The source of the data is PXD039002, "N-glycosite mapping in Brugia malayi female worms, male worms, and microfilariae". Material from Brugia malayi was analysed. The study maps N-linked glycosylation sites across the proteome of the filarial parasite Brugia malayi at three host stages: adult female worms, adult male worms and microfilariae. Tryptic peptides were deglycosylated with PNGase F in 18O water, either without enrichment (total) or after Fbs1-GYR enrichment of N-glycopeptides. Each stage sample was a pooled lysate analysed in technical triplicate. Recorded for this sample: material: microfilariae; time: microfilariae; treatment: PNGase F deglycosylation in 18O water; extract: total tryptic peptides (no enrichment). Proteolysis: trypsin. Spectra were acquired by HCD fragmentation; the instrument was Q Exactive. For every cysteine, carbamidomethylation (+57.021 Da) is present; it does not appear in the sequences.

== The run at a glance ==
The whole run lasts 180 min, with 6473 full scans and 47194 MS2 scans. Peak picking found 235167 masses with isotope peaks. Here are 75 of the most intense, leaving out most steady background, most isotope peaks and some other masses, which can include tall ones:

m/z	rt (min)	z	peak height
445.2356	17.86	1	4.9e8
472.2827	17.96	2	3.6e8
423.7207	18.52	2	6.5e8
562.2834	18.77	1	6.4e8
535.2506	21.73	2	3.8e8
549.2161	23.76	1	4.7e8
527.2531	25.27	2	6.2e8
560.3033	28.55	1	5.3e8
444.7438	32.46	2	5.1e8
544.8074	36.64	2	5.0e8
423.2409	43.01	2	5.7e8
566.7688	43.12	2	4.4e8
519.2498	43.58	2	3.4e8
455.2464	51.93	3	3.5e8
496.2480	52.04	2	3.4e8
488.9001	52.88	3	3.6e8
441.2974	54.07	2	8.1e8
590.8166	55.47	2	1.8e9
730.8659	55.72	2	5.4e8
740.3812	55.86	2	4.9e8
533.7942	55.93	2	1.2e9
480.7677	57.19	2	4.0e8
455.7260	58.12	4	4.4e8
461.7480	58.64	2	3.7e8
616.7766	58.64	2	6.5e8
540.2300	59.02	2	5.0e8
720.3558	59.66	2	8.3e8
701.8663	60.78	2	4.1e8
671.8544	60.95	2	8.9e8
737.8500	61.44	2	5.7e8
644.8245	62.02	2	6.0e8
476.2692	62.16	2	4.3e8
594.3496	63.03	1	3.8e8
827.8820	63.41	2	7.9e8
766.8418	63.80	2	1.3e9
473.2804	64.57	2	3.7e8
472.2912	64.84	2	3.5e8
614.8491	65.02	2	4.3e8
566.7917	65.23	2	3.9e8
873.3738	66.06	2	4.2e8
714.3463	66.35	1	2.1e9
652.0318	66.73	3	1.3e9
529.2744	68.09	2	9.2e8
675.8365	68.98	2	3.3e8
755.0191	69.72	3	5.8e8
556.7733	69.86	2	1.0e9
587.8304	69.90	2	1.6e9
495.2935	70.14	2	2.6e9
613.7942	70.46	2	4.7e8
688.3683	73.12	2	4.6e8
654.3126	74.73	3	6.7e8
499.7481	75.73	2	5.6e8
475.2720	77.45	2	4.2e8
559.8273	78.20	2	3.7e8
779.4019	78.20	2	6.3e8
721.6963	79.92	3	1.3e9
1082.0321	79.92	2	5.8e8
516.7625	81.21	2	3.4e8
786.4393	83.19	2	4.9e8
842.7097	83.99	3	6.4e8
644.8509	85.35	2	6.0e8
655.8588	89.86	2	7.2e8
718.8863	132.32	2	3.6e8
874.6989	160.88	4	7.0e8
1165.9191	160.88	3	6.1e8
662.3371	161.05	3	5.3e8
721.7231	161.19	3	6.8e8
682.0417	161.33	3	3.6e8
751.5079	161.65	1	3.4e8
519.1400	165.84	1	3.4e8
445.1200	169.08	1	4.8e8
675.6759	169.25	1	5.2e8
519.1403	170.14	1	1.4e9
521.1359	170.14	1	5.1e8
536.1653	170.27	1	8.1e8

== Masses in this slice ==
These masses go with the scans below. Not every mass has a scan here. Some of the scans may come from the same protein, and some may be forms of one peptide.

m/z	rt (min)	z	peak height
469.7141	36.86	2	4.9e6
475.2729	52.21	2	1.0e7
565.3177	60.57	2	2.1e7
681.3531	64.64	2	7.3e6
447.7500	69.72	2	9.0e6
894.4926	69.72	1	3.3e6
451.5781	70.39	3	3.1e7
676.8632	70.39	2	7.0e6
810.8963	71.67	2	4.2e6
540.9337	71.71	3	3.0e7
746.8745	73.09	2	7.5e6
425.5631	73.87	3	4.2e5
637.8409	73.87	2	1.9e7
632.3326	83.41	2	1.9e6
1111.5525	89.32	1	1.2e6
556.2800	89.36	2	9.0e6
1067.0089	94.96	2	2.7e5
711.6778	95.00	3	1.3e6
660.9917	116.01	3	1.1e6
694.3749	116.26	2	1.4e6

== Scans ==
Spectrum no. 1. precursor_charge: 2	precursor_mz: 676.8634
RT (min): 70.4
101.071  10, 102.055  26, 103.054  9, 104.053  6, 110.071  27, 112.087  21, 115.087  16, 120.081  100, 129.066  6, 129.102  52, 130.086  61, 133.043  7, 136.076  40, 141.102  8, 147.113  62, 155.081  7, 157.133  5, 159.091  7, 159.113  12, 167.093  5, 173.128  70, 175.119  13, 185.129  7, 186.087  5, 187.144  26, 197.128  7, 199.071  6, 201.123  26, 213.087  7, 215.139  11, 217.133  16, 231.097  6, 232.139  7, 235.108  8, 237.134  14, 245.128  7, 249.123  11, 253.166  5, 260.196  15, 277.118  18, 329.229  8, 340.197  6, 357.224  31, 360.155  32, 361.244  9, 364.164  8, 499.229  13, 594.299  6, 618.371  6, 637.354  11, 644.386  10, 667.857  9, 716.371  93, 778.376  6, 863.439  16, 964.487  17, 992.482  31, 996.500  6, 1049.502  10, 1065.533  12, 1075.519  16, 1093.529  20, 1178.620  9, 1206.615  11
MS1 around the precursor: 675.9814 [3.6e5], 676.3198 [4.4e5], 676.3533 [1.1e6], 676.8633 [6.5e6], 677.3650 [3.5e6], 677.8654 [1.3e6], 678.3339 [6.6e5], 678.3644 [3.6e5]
Match: SIRPFDFETIK, confident
Labelled peaks: 147.11 y1, 260.20 y2, 361.24 y3, 637.35 y5, 996.50 y8, 201.12 b2, 357.22 b3, 716.37 b6, 863.44 b7, 992.48 b8, 1093.53 b9, 1206.62 b10, 129.10 y1-H2O, 130.09 y1-NH3, 340.20 b3-NH3, 1075.52 b9-H2O, 173.13 a2, 329.23 a3, 964.49 a8, 1065.53 a9, 1178.62 a10, 667.86 precursor-H2O++, 187.14 int. TI-CO, 197.13 int. TI-H2O, 213.09 int. ET-H2O, 215.14 int. TI, 217.13 int. PF-CO, 231.10 int. ET, 245.13 int. PF, 249.12 int. FE-CO, 277.12 int. FE, 360.16 int. PFD, 102.06 imm(E), 112.09 imm(R-NH3), 120.08 imm(F)

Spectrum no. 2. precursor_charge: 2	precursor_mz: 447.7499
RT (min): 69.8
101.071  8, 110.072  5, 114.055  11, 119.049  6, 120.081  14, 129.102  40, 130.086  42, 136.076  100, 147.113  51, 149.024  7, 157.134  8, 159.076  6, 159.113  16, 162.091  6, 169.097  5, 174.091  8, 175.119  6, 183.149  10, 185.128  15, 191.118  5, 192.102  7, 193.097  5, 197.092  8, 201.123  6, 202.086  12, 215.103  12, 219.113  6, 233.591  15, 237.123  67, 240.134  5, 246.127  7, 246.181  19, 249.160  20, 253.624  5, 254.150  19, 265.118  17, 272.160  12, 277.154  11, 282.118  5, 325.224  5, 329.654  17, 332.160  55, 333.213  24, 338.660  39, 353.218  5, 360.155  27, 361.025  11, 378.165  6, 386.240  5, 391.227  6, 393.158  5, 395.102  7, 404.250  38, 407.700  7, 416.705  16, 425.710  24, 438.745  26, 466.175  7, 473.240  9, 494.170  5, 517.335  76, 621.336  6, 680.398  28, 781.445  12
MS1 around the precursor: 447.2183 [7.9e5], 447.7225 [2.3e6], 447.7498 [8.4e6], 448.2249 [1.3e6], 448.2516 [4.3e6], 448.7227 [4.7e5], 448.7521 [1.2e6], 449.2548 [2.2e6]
Match: (+42.01)-ATYLASVK, confident
Labelled peaks: 147.11 y1, 246.18 y2, 333.21 y3, 404.25 y4, 517.34 y5, 680.40 y6, 781.45 y7, 391.23 y7++, 114.06 b1, 215.10 b2, 378.17 b3, 129.10 y1-H2O, 130.09 y1-NH3, 386.24 y4-H2O, 197.09 b2-H2O, 360.16 b3-H2O, 473.24 b4-H2O, 438.75 precursor-H2O++, 157.13 int. LA-CO, 159.08 int. AS, 185.13 int. LA, 237.12 int. TY-CO, 249.16 int. YL-CO, 254.15 int. LAS-H2O, 265.12 int. TY, 272.16 int. LAS, 277.15 int. YL, 136.08 imm(Y)

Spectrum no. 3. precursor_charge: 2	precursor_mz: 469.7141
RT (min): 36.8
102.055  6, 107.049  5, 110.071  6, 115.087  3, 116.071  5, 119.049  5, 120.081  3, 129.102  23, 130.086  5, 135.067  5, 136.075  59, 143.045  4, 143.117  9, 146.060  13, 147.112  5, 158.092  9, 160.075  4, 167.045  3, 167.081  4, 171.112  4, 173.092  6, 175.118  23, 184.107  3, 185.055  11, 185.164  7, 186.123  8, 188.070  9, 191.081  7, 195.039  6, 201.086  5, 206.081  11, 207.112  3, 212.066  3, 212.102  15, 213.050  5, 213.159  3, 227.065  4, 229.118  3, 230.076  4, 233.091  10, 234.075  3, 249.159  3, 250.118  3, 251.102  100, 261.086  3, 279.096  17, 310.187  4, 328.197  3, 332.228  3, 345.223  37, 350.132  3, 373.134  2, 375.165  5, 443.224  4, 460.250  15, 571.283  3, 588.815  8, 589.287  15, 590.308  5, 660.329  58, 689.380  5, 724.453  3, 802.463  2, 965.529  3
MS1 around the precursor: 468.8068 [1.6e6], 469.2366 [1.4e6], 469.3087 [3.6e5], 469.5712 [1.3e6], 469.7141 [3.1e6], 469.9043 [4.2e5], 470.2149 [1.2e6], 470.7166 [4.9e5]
Match: DYAEDGIR, confident
Labelled peaks: 175.12 y1, 345.22 y3, 460.25 y4, 589.29 y5, 660.33 y6, 279.10 b2, 350.13 b3, 158.09 y1-NH3, 328.20 y3-NH3, 443.22 y4-NH3, 571.28 y5-H2O, 261.09 b2-H2O, 251.10 a2, 143.12 int. GI-CO, 171.11 int. GI, 173.09 int. AE-CO, 201.09 int. AE, 373.13 int. AEDG, 102.06 imm(E), 136.08 imm(Y)

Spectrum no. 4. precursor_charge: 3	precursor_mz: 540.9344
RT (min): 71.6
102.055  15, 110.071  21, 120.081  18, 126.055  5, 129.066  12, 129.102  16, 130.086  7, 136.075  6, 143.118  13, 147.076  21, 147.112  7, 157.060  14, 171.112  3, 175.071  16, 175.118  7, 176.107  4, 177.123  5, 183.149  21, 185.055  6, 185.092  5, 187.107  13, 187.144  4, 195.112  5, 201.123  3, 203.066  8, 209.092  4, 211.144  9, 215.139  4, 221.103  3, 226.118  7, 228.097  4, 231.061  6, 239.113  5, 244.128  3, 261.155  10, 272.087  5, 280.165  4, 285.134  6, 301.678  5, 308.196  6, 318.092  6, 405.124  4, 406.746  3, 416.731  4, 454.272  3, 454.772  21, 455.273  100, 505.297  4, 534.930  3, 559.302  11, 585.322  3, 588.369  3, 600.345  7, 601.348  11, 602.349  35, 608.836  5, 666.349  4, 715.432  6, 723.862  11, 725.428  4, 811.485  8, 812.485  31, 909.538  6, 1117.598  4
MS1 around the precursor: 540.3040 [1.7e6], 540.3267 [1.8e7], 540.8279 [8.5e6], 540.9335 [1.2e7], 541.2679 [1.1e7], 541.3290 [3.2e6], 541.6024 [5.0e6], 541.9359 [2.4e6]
Match: SSDDVSSAFHTLINK, confident
Labelled peaks: 147.11 y1, 261.16 y2, 588.37 y5, 725.43 y6, 1117.60 y10, 559.30 y10++, 608.84 y11++, 666.35 y12++, 723.86 y13++, 175.07 b2, 405.12 b4, 129.10 y1-H2O, 130.09 y1-NH3, 244.13 y2-NH3, 157.06 b2-H2O, 272.09 b3-H2O, 147.08 a2, 534.93 precursor-H2O+++, 318.09 int. SDD, 110.07 imm(H), 120.08 imm(F)

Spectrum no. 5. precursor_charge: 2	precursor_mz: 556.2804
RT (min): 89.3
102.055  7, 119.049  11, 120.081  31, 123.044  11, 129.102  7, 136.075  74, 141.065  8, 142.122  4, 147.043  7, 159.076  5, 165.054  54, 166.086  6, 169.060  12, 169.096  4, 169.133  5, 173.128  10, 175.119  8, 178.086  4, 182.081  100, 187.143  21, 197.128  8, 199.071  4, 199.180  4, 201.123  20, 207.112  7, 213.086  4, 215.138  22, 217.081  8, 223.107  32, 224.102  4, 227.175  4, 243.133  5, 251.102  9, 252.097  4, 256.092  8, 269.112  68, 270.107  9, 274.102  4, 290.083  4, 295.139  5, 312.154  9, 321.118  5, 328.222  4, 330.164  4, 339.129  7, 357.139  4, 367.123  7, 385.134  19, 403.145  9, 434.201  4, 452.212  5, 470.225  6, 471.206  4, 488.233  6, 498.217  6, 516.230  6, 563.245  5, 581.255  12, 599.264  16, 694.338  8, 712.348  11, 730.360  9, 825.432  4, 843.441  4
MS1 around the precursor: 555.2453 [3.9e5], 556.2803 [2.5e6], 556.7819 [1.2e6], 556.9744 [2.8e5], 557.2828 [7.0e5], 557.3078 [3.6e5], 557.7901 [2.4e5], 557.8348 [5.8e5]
Match: EGTDITLISY, confident
Labelled peaks: 182.08 y1, 269.11 y2, 403.15 b4, 516.23 b5, 730.36 b7, 843.44 b8, 251.10 y2-H2O, 169.06 b2-H2O, 270.11 b3-H2O, 385.13 b4-H2O, 498.22 b5-H2O, 599.26 b6-H2O, 712.35 b7-H2O, 825.43 b8-H2O, 102.06 a1, 159.08 a2, 488.23 a5, 173.13 int. IS-CO, 187.14 int. IT-CO, 197.13 int. IT-H2O, 199.07 int. TD-H2O, 199.18 int. LI-CO, 201.12 int. IS, 215.14 int. IT, 217.08 int. TD, 227.18 int. LI, 256.09 int. GTD-H2O, 274.10 int. GTD, 312.15 int. TDI-H2O, 328.22 int. ITL, 330.16 int. TDI, 136.08 imm(Y)

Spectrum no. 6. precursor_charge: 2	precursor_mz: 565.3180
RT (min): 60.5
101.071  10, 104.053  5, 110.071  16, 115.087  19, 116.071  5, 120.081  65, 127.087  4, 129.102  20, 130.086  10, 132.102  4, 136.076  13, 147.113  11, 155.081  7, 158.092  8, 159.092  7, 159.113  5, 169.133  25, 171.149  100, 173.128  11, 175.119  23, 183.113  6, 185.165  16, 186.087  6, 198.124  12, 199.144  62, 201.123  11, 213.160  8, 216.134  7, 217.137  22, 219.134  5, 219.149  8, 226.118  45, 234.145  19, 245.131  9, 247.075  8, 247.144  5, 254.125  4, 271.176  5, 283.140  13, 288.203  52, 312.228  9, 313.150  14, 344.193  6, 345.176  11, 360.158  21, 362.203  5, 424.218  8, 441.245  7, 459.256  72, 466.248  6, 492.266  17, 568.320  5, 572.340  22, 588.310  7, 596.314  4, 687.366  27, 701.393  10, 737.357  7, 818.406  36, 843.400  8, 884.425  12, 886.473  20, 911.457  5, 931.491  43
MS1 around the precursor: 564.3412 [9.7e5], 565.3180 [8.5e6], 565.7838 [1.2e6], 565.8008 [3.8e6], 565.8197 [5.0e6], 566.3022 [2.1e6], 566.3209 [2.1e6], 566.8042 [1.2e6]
Match: VVIMDLPQSK, confident
Labelled peaks: 147.11 y1, 234.15 y2, 362.20 y3, 459.26 y4, 572.34 y5, 687.37 y6, 818.41 y7, 931.49 y8, 466.25 y8++, 199.14 b2, 312.23 b3, 129.10 y1-H2O, 130.09 y1-NH3, 216.13 y2-H2O, 344.19 y3-H2O, 345.18 y3-NH3, 441.25 y4-H2O, 171.15 a2, 185.17 int. VI-CO, 198.12 int. PQ-CO, 213.16 int. VI, 217.14 int. IM-CO, 226.12 int. PQ, 245.13 int. IM, 247.08 int. MD, 313.15 int. PQS, 360.16 int. IMD, 101.07 imm(Q), 104.05 imm(M)

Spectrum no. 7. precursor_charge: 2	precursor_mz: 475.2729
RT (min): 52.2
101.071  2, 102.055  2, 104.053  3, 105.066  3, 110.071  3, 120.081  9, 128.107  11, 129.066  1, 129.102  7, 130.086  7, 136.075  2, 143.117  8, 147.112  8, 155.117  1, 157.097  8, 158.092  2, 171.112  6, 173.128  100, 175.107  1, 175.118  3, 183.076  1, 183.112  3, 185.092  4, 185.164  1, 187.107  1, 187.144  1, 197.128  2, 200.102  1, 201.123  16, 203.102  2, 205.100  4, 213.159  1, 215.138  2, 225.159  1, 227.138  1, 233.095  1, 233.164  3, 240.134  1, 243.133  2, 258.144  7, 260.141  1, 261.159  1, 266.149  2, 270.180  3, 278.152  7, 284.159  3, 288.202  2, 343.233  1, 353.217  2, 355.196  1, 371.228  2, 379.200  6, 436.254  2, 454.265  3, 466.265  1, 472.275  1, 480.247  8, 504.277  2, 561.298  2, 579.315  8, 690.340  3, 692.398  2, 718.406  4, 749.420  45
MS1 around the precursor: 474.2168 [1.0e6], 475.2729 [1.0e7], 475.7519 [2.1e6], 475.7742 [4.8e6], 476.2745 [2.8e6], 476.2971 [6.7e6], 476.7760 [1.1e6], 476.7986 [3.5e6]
Match: SIGLVTTMK, confident
Labelled peaks: 147.11 y1, 278.15 y2, 379.20 y3, 480.25 y4, 579.32 y5, 692.40 y6, 749.42 y7, 201.12 b2, 258.14 b3, 371.23 b4, 129.10 y1-H2O, 130.09 y1-NH3, 260.14 y2-H2O, 183.11 b2-H2O, 240.13 b3-H2O, 353.22 b4-H2O, 173.13 a2, 343.23 a4, 466.27 precursor-H2O++, 143.12 int. IG-CO, 171.11 int. IG, 175.11 int. TT-CO, 185.09 int. TT-H2O, 185.16 int. LV-CO, 203.10 int. TT, 205.10 int. TM-CO, 213.16 int. LV, 233.10 int. TM, 270.18 int. GLV, 104.05 imm(M)

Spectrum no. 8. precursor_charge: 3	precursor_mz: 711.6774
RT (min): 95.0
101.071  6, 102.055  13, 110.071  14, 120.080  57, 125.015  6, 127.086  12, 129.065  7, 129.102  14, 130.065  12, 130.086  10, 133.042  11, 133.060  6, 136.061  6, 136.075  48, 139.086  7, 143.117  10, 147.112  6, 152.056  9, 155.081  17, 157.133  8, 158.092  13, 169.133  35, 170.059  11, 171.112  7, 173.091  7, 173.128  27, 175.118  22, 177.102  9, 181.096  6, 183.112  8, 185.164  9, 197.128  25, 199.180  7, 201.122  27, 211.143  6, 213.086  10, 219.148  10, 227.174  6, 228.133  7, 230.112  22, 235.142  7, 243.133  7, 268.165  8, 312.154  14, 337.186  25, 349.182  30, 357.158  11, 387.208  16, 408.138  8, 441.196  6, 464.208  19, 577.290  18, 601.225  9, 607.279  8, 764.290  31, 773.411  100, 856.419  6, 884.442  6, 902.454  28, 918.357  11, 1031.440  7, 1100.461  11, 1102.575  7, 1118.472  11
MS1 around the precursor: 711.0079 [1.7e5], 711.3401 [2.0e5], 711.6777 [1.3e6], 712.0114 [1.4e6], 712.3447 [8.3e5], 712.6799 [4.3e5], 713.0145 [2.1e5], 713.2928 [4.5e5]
Match: CPVDEYPGLSIEPVLDSSR, confident
Labelled peaks: 175.12 y1, 349.18 y3, 464.21 y4, 577.29 y5, 773.41 y7, 387.21 y7++, 902.45 y8, 1102.58 y10, 357.16 b3, 601.23 b5, 764.29 b6, 918.36 b8, 1031.44 b9, 1118.47 b10, 158.09 y1-NH3, 884.44 y8-H2O, 1100.46 b10-H2O, 133.04 a1, 127.09 int. PG-CO, 143.12 int. GL-CO, 155.08 int. PG, 169.13 int. PV-CO, 171.11 int. GL, 173.13 int. LS-CO, 183.11 int. LS-H2O, 197.13 int. PV, 201.12 int. LS, 243.13 int. IE, 268.17 int. PGL, 312.15 int. PVD, 408.14 int. DEY, 441.20 int. PVDE, 102.06 imm(E), 136.08 imm(Y)

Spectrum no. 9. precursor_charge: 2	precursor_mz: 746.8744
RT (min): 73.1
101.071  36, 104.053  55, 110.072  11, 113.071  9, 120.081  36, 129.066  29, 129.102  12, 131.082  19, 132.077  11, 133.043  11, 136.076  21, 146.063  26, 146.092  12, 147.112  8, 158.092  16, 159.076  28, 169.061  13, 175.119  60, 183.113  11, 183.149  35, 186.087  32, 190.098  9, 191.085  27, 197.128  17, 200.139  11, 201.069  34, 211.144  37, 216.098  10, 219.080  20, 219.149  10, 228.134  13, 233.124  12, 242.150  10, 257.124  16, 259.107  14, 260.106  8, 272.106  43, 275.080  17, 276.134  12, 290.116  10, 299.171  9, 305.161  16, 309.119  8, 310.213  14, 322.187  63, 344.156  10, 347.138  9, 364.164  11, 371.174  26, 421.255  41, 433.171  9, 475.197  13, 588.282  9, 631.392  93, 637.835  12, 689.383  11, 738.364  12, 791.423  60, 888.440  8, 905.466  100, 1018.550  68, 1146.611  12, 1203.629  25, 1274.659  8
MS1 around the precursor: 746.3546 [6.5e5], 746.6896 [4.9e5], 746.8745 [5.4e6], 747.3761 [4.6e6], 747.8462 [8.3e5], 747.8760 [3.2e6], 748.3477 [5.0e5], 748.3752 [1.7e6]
Match: MSAGQLNCPIVFR, confident
Labelled peaks: 175.12 y1, 322.19 y2, 421.26 y3, 631.39 y5, 791.42 y6, 905.47 y7, 1018.55 y8, 1146.61 y9, 1203.63 y10, 1274.66 y11, 637.84 y11++, 219.08 b2, 290.12 b3, 347.14 b4, 475.20 b5, 588.28 b6, 158.09 y1-NH3, 305.16 y2-NH3, 888.44 y7-NH3, 201.07 b2-H2O, 272.11 b3-H2O, 191.09 a2, 738.36 precursor-NH3++, 129.07 int. AG, 131.08 int. SA-CO, 159.08 int. SA, 183.15 int. PI-CO, 186.09 int. GQ, 200.14 int. LN-CO, 211.14 int. PI, 216.10 int. SAG, 228.13 int. LN, 242.15 int. QL, 257.12 int. AGQ, 275.08 int. NC, 299.17 int. GQL, 310.21 int. PIV, 344.16 int. SAGQ, 371.17 int. CPI, 101.07 imm(Q), 104.05 imm(M), 120.08 imm(F), 133.04 imm(C(cam))

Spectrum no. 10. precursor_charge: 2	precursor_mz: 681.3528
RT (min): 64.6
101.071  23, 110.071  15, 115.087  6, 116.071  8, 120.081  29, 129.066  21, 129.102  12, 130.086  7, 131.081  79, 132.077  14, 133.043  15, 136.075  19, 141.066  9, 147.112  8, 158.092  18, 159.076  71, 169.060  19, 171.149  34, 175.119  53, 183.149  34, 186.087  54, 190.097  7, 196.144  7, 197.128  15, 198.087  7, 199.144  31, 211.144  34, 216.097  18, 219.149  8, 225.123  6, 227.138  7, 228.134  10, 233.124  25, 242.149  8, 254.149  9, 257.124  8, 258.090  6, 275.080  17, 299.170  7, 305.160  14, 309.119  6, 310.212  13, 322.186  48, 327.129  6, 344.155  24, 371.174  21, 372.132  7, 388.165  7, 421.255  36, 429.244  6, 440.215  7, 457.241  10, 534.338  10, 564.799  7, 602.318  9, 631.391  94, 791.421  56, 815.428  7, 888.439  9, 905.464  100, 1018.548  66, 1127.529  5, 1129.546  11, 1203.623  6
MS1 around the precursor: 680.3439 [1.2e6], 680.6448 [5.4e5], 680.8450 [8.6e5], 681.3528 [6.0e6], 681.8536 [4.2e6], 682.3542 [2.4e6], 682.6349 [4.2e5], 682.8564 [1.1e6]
Relative to scan 9, the neutral mass is about 131.04 Da lighter. Shared peaks include that scan's y1, y2, y3, y5, y6, y7, y8 and y10. Moved by the same mass: that scan's b3 to 159.08 (b2 here), b4 to 216.10 (b3 here), b5 to 344.16 (b4 here), b6 to 457.24 (b5 here).
Match: SAGQLNCPIVFR, confident
Labelled peaks: 175.12 y1, 322.19 y2, 421.26 y3, 534.34 y4, 631.39 y5, 791.42 y6, 905.46 y7, 1018.55 y8, 1203.62 y10, 602.32 y10++, 159.08 b2, 216.10 b3, 344.16 b4, 457.24 b5, 158.09 y1-NH3, 305.16 y2-NH3, 888.44 y7-NH3, 141.07 b2-H2O, 198.09 b3-H2O, 327.13 b4-NH3, 440.22 b5-NH3, 131.08 a2, 429.24 a5, 129.07 int. AG, 183.15 int. PI-CO, 186.09 int. GQ, 211.14 int. PI, 228.13 int. LN, 242.15 int. QL, 257.12 int. AGQ, 258.09 int. CP, 275.08 int. NC, 299.17 int. GQL, 310.21 int. PIV, 371.17 int. CPI, 372.13 int. NCP, 388.17 int. LNC, 101.07 imm(Q), 120.08 imm(F), 133.04 imm(C(cam))

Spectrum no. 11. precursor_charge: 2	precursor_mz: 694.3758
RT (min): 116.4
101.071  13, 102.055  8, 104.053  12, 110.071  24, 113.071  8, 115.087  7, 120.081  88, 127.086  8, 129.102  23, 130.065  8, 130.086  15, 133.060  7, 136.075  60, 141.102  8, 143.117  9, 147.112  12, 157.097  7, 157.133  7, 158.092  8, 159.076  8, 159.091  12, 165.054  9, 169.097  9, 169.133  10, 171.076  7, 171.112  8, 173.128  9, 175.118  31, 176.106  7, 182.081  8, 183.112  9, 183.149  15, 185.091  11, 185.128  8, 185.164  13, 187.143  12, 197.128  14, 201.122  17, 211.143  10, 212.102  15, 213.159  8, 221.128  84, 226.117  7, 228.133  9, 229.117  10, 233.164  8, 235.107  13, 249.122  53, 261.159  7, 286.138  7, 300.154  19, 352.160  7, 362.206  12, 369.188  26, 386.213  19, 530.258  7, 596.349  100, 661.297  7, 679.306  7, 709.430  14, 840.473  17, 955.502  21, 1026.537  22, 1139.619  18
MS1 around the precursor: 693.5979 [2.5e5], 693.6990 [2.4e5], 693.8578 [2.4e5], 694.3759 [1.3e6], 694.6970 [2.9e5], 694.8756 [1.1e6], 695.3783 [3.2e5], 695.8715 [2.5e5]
Match: TFLADMIPLPNR, confident
Labelled peaks: 175.12 y1, 386.21 y3, 596.35 y5, 709.43 y6, 840.47 y7, 955.50 y8, 1026.54 y9, 1139.62 y10, 249.12 b2, 362.21 b3, 679.31 b6, 158.09 y1-NH3, 369.19 y3-NH3, 530.26 b5-H2O, 661.30 b6-H2O, 221.13 a2, 157.13 int. LA-CO, 183.15 int. IP-CO, 185.13 int. LA, 211.14 int. IP, 212.10 int. PN, 233.16 int. FL-CO, 261.16 int. FL, 300.15 int. LAD, 104.05 imm(M), 120.08 imm(F)

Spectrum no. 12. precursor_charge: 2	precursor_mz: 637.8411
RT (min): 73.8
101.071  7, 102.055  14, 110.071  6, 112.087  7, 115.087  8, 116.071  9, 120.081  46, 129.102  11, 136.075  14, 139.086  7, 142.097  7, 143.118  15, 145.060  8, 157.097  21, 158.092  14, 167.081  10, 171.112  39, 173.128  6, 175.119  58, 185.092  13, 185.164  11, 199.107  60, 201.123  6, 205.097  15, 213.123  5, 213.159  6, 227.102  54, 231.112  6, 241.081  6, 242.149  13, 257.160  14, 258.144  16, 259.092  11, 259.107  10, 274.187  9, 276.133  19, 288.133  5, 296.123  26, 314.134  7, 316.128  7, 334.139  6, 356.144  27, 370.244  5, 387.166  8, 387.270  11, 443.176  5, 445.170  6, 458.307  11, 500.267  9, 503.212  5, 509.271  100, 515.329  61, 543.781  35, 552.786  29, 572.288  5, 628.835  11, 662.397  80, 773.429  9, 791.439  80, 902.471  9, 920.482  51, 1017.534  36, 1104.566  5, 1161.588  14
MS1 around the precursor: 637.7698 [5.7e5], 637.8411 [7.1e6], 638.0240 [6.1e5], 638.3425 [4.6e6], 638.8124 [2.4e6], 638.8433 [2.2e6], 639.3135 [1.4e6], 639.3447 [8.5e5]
Match: LGSPEEFGALVR, confident
Labelled peaks: 175.12 y1, 274.19 y2, 387.27 y3, 458.31 y4, 515.33 y5, 662.40 y6, 791.44 y7, 920.48 y8, 1017.53 y9, 509.27 y9++, 1104.57 y10, 552.79 y10++, 1161.59 y11, 171.11 b2, 258.14 b3, 158.09 y1-NH3, 257.16 y2-NH3, 370.24 y3-NH3, 773.43 y7-H2O, 902.47 y8-H2O, 500.27 y9-H2O++, 543.78 y10-H2O++, 572.29 y11-H2O++, 143.12 a2, 628.84 precursor-H2O++, 145.06 int. GS, 157.10 int. SP-CO, 167.08 int. SP-H2O, 185.09 int. SP, 185.16 int. LV-CO, 199.11 int. PE-CO, 205.10 int. FG, 213.16 int. LV, 227.10 int. PE, 241.08 int. EE-H2O, 242.15 int. GAL, 259.09 int. EE, 276.13 int. FGA, 296.12 int. SPE-H2O, 314.13 int. SPE, 316.13 int. EFG-H2O, 334.14 int. EFG, 356.14 int. PEE, 443.18 int. SPEE, 503.21 int. PEEF, 102.06 imm(E), 112.09 imm(R-NH3), 120.08 imm(F)

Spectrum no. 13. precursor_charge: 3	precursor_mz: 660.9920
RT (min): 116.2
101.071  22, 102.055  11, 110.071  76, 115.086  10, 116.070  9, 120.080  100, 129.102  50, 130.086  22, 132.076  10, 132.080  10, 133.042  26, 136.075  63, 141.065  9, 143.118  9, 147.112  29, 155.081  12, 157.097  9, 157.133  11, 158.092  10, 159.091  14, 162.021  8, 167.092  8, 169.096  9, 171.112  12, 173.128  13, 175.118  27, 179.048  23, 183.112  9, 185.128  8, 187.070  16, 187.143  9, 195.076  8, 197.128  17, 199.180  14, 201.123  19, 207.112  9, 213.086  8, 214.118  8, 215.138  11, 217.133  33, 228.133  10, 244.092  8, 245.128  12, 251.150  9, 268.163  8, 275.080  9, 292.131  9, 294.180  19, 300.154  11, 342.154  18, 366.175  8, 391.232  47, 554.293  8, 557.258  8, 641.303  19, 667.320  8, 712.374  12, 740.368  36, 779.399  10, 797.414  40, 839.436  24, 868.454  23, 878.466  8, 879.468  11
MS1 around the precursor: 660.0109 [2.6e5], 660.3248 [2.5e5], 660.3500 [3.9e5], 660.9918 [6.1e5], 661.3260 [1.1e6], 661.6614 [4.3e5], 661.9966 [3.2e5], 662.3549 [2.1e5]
Match: FGHLDAVVNCAGVSYPFK, confident
Labelled peaks: 147.11 y1, 294.18 y2, 391.23 y3, 554.29 y4, 797.41 y7, 868.45 y8, 342.15 b3, 641.30 b6, 740.37 b7, 839.44 b8, 557.26 b10++, 129.10 y1-H2O, 130.09 y1-NH3, 779.40 y7-H2O, 712.37 a7, 143.12 int. AV-CO, 157.10 int. GV, 171.11 int. AV, 187.07 int. DA, 214.12 int. VN, 217.13 int. PF-CO, 228.13 int. AGV, 245.13 int. PF, 251.15 int. HL, 275.08 int. NC, 300.15 int. LDA, 366.18 int. HLD, 110.07 imm(H), 120.08 imm(F), 133.04 imm(C(cam)), 136.08 imm(Y)

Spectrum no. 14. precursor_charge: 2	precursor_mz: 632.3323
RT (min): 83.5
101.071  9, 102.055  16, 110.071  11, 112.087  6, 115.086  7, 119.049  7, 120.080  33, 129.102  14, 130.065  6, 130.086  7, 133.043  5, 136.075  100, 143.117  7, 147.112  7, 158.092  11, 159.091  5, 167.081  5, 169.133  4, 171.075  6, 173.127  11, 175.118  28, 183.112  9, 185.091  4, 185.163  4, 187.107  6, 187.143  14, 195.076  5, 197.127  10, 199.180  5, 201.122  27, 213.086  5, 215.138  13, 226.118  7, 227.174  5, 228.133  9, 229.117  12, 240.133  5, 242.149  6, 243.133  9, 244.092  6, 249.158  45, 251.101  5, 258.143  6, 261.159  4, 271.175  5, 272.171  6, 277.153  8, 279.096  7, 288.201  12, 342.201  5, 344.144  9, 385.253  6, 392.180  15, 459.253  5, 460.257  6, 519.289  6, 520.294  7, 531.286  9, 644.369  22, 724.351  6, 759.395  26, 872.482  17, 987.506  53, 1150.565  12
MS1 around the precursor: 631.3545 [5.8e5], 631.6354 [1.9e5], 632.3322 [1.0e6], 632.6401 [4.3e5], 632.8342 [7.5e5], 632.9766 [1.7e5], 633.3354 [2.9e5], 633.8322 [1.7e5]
Match: IYDIDLNELR, confident
Labelled peaks: 175.12 y1, 288.20 y2, 531.29 y4, 644.37 y5, 759.40 y6, 872.48 y7, 987.51 y8, 1150.57 y9, 277.15 b2, 392.18 b3, 158.09 y1-NH3, 271.18 y2-NH3, 249.16 a2, 201.12 int. DI-CO, 215.14 int. EL-CO, 228.13 int. LN, 229.12 int. DI, 243.13 int. EL, 244.09 int. NE, 251.10 int. YD-CO, 279.10 int. YD, 342.20 int. IDL, 344.14 int. DID, 102.06 imm(E), 112.09 imm(R-NH3), 136.08 imm(Y)

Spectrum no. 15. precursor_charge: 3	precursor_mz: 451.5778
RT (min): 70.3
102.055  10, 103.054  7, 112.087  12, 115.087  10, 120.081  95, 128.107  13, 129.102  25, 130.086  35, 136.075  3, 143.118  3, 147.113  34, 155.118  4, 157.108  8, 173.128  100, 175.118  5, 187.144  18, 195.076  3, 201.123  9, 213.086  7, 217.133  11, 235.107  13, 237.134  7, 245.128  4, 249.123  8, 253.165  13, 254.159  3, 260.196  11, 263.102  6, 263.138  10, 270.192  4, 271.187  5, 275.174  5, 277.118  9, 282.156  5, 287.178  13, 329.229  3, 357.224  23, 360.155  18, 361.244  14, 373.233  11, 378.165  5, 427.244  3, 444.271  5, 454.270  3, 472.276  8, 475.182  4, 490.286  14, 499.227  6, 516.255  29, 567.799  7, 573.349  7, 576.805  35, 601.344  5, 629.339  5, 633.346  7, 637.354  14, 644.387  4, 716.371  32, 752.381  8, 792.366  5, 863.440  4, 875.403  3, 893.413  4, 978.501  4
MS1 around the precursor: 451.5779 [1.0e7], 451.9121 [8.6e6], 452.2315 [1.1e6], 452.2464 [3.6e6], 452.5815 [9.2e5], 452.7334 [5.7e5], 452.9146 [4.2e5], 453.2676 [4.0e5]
Same neutral mass as scan 1, at another charge and at about the same time. Recurring here: that scan's b2, b3, b6, b7, y1, y2, y3 and y5.
Match: SIRPFDFETIK, confident
Labelled peaks: 147.11 y1, 260.20 y2, 361.24 y3, 490.29 y4, 637.35 y5, 752.38 y6, 576.81 y9++, 633.35 y10++, 201.12 b2, 357.22 b3, 601.34 b5, 716.37 b6, 863.44 b7, 129.10 y1-H2O, 130.09 y1-NH3, 472.28 y4-H2O, 237.13 y4-NH3++, 567.80 y9-H2O++, 173.13 a2, 329.23 a3, 573.35 a5, 217.13 int. PF-CO, 235.11 int. FD-CO, 245.13 int. PF, 249.12 int. FE-CO, 254.16 int. RP, 263.10 int. FD, 270.19 int. IR, 277.12 int. FE, 360.16 int. PFD, 378.17 int. FET, 516.26 int. RPFD, 102.06 imm(E), 112.09 imm(R-NH3), 120.08 imm(F)

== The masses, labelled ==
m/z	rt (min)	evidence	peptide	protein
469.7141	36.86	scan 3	DYAEDGIR	bma-ard-1.1
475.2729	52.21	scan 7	SIGLVTTMK	Pyruvate dehydrogenase E1 component subunit beta (A0A8L7TKC5)
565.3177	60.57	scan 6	VVIMDLPQSK	bma-ard-1.1
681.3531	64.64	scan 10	SAGQLNCPIVFR	Pyruvate dehydrogenase E1 component subunit beta (A0A8L7TKC5)
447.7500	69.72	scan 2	(+42.01)-ATYLASVK	bma-ard-1.1
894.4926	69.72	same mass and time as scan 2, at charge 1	(+42.01)-ATYLASVK	bma-ard-1.1
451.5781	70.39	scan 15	SIRPFDFETIK	Pyruvate dehydrogenase E1 component subunit beta (A0A8L7TKC5)
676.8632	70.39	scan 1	SIRPFDFETIK	Pyruvate dehydrogenase E1 component subunit beta (A0A8L7TKC5)
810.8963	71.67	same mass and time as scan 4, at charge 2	SSDDVSSAFHTLINK	bma-ard-1.1
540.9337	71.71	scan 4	SSDDVSSAFHTLINK	bma-ard-1.1
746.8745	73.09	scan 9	MSAGQLNCPIVFR	Pyruvate dehydrogenase E1 component subunit beta (A0A8L7TKC5)
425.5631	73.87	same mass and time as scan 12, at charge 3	LGSPEEFGALVR	bma-ard-1.1
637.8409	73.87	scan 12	LGSPEEFGALVR	bma-ard-1.1
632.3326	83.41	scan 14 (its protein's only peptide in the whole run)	IYDIDLNELR	Mediator of RNA polymerase II transcription subunit 10 (A0A1I9G9G1) (rests on one peptide)
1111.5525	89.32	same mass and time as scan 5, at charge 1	EGTDITLISY	Pyruvate dehydrogenase E1 component subunit beta (A0A8L7TKC5)
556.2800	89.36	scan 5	EGTDITLISY	Pyruvate dehydrogenase E1 component subunit beta (A0A8L7TKC5)
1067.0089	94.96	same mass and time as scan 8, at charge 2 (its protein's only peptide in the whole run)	CPVDEYPGLSIEPVLDSSR	bma-ncap-1 (rests on one peptide)
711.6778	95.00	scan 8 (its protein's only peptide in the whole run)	CPVDEYPGLSIEPVLDSSR	bma-ncap-1 (rests on one peptide)
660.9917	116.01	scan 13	FGHLDAVVNCAGVSYPFK	bma-ard-1.1
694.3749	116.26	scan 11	TFLADMIPLPNR	bma-ard-1.1

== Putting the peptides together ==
- Scans 1, 5, 7, 9, 10 and 15: 5 peptides of Pyruvate dehydrogenase E1 component subunit beta (A0A8L7TKC5). These scans cover residues 130-142, 230-248 and 267-277 of its 356 residues.
- Scans 2, 3, 4, 6, 11, 12 and 13: 7 peptides of 3-hydroxyacyl-CoA dehydrogenase type-2 (bma-ard-1.1, A0A0K0J8Z5). These scans cover residues 2-9, 37-46, 67-99, 185-192 and 215-238 of its 261 residues.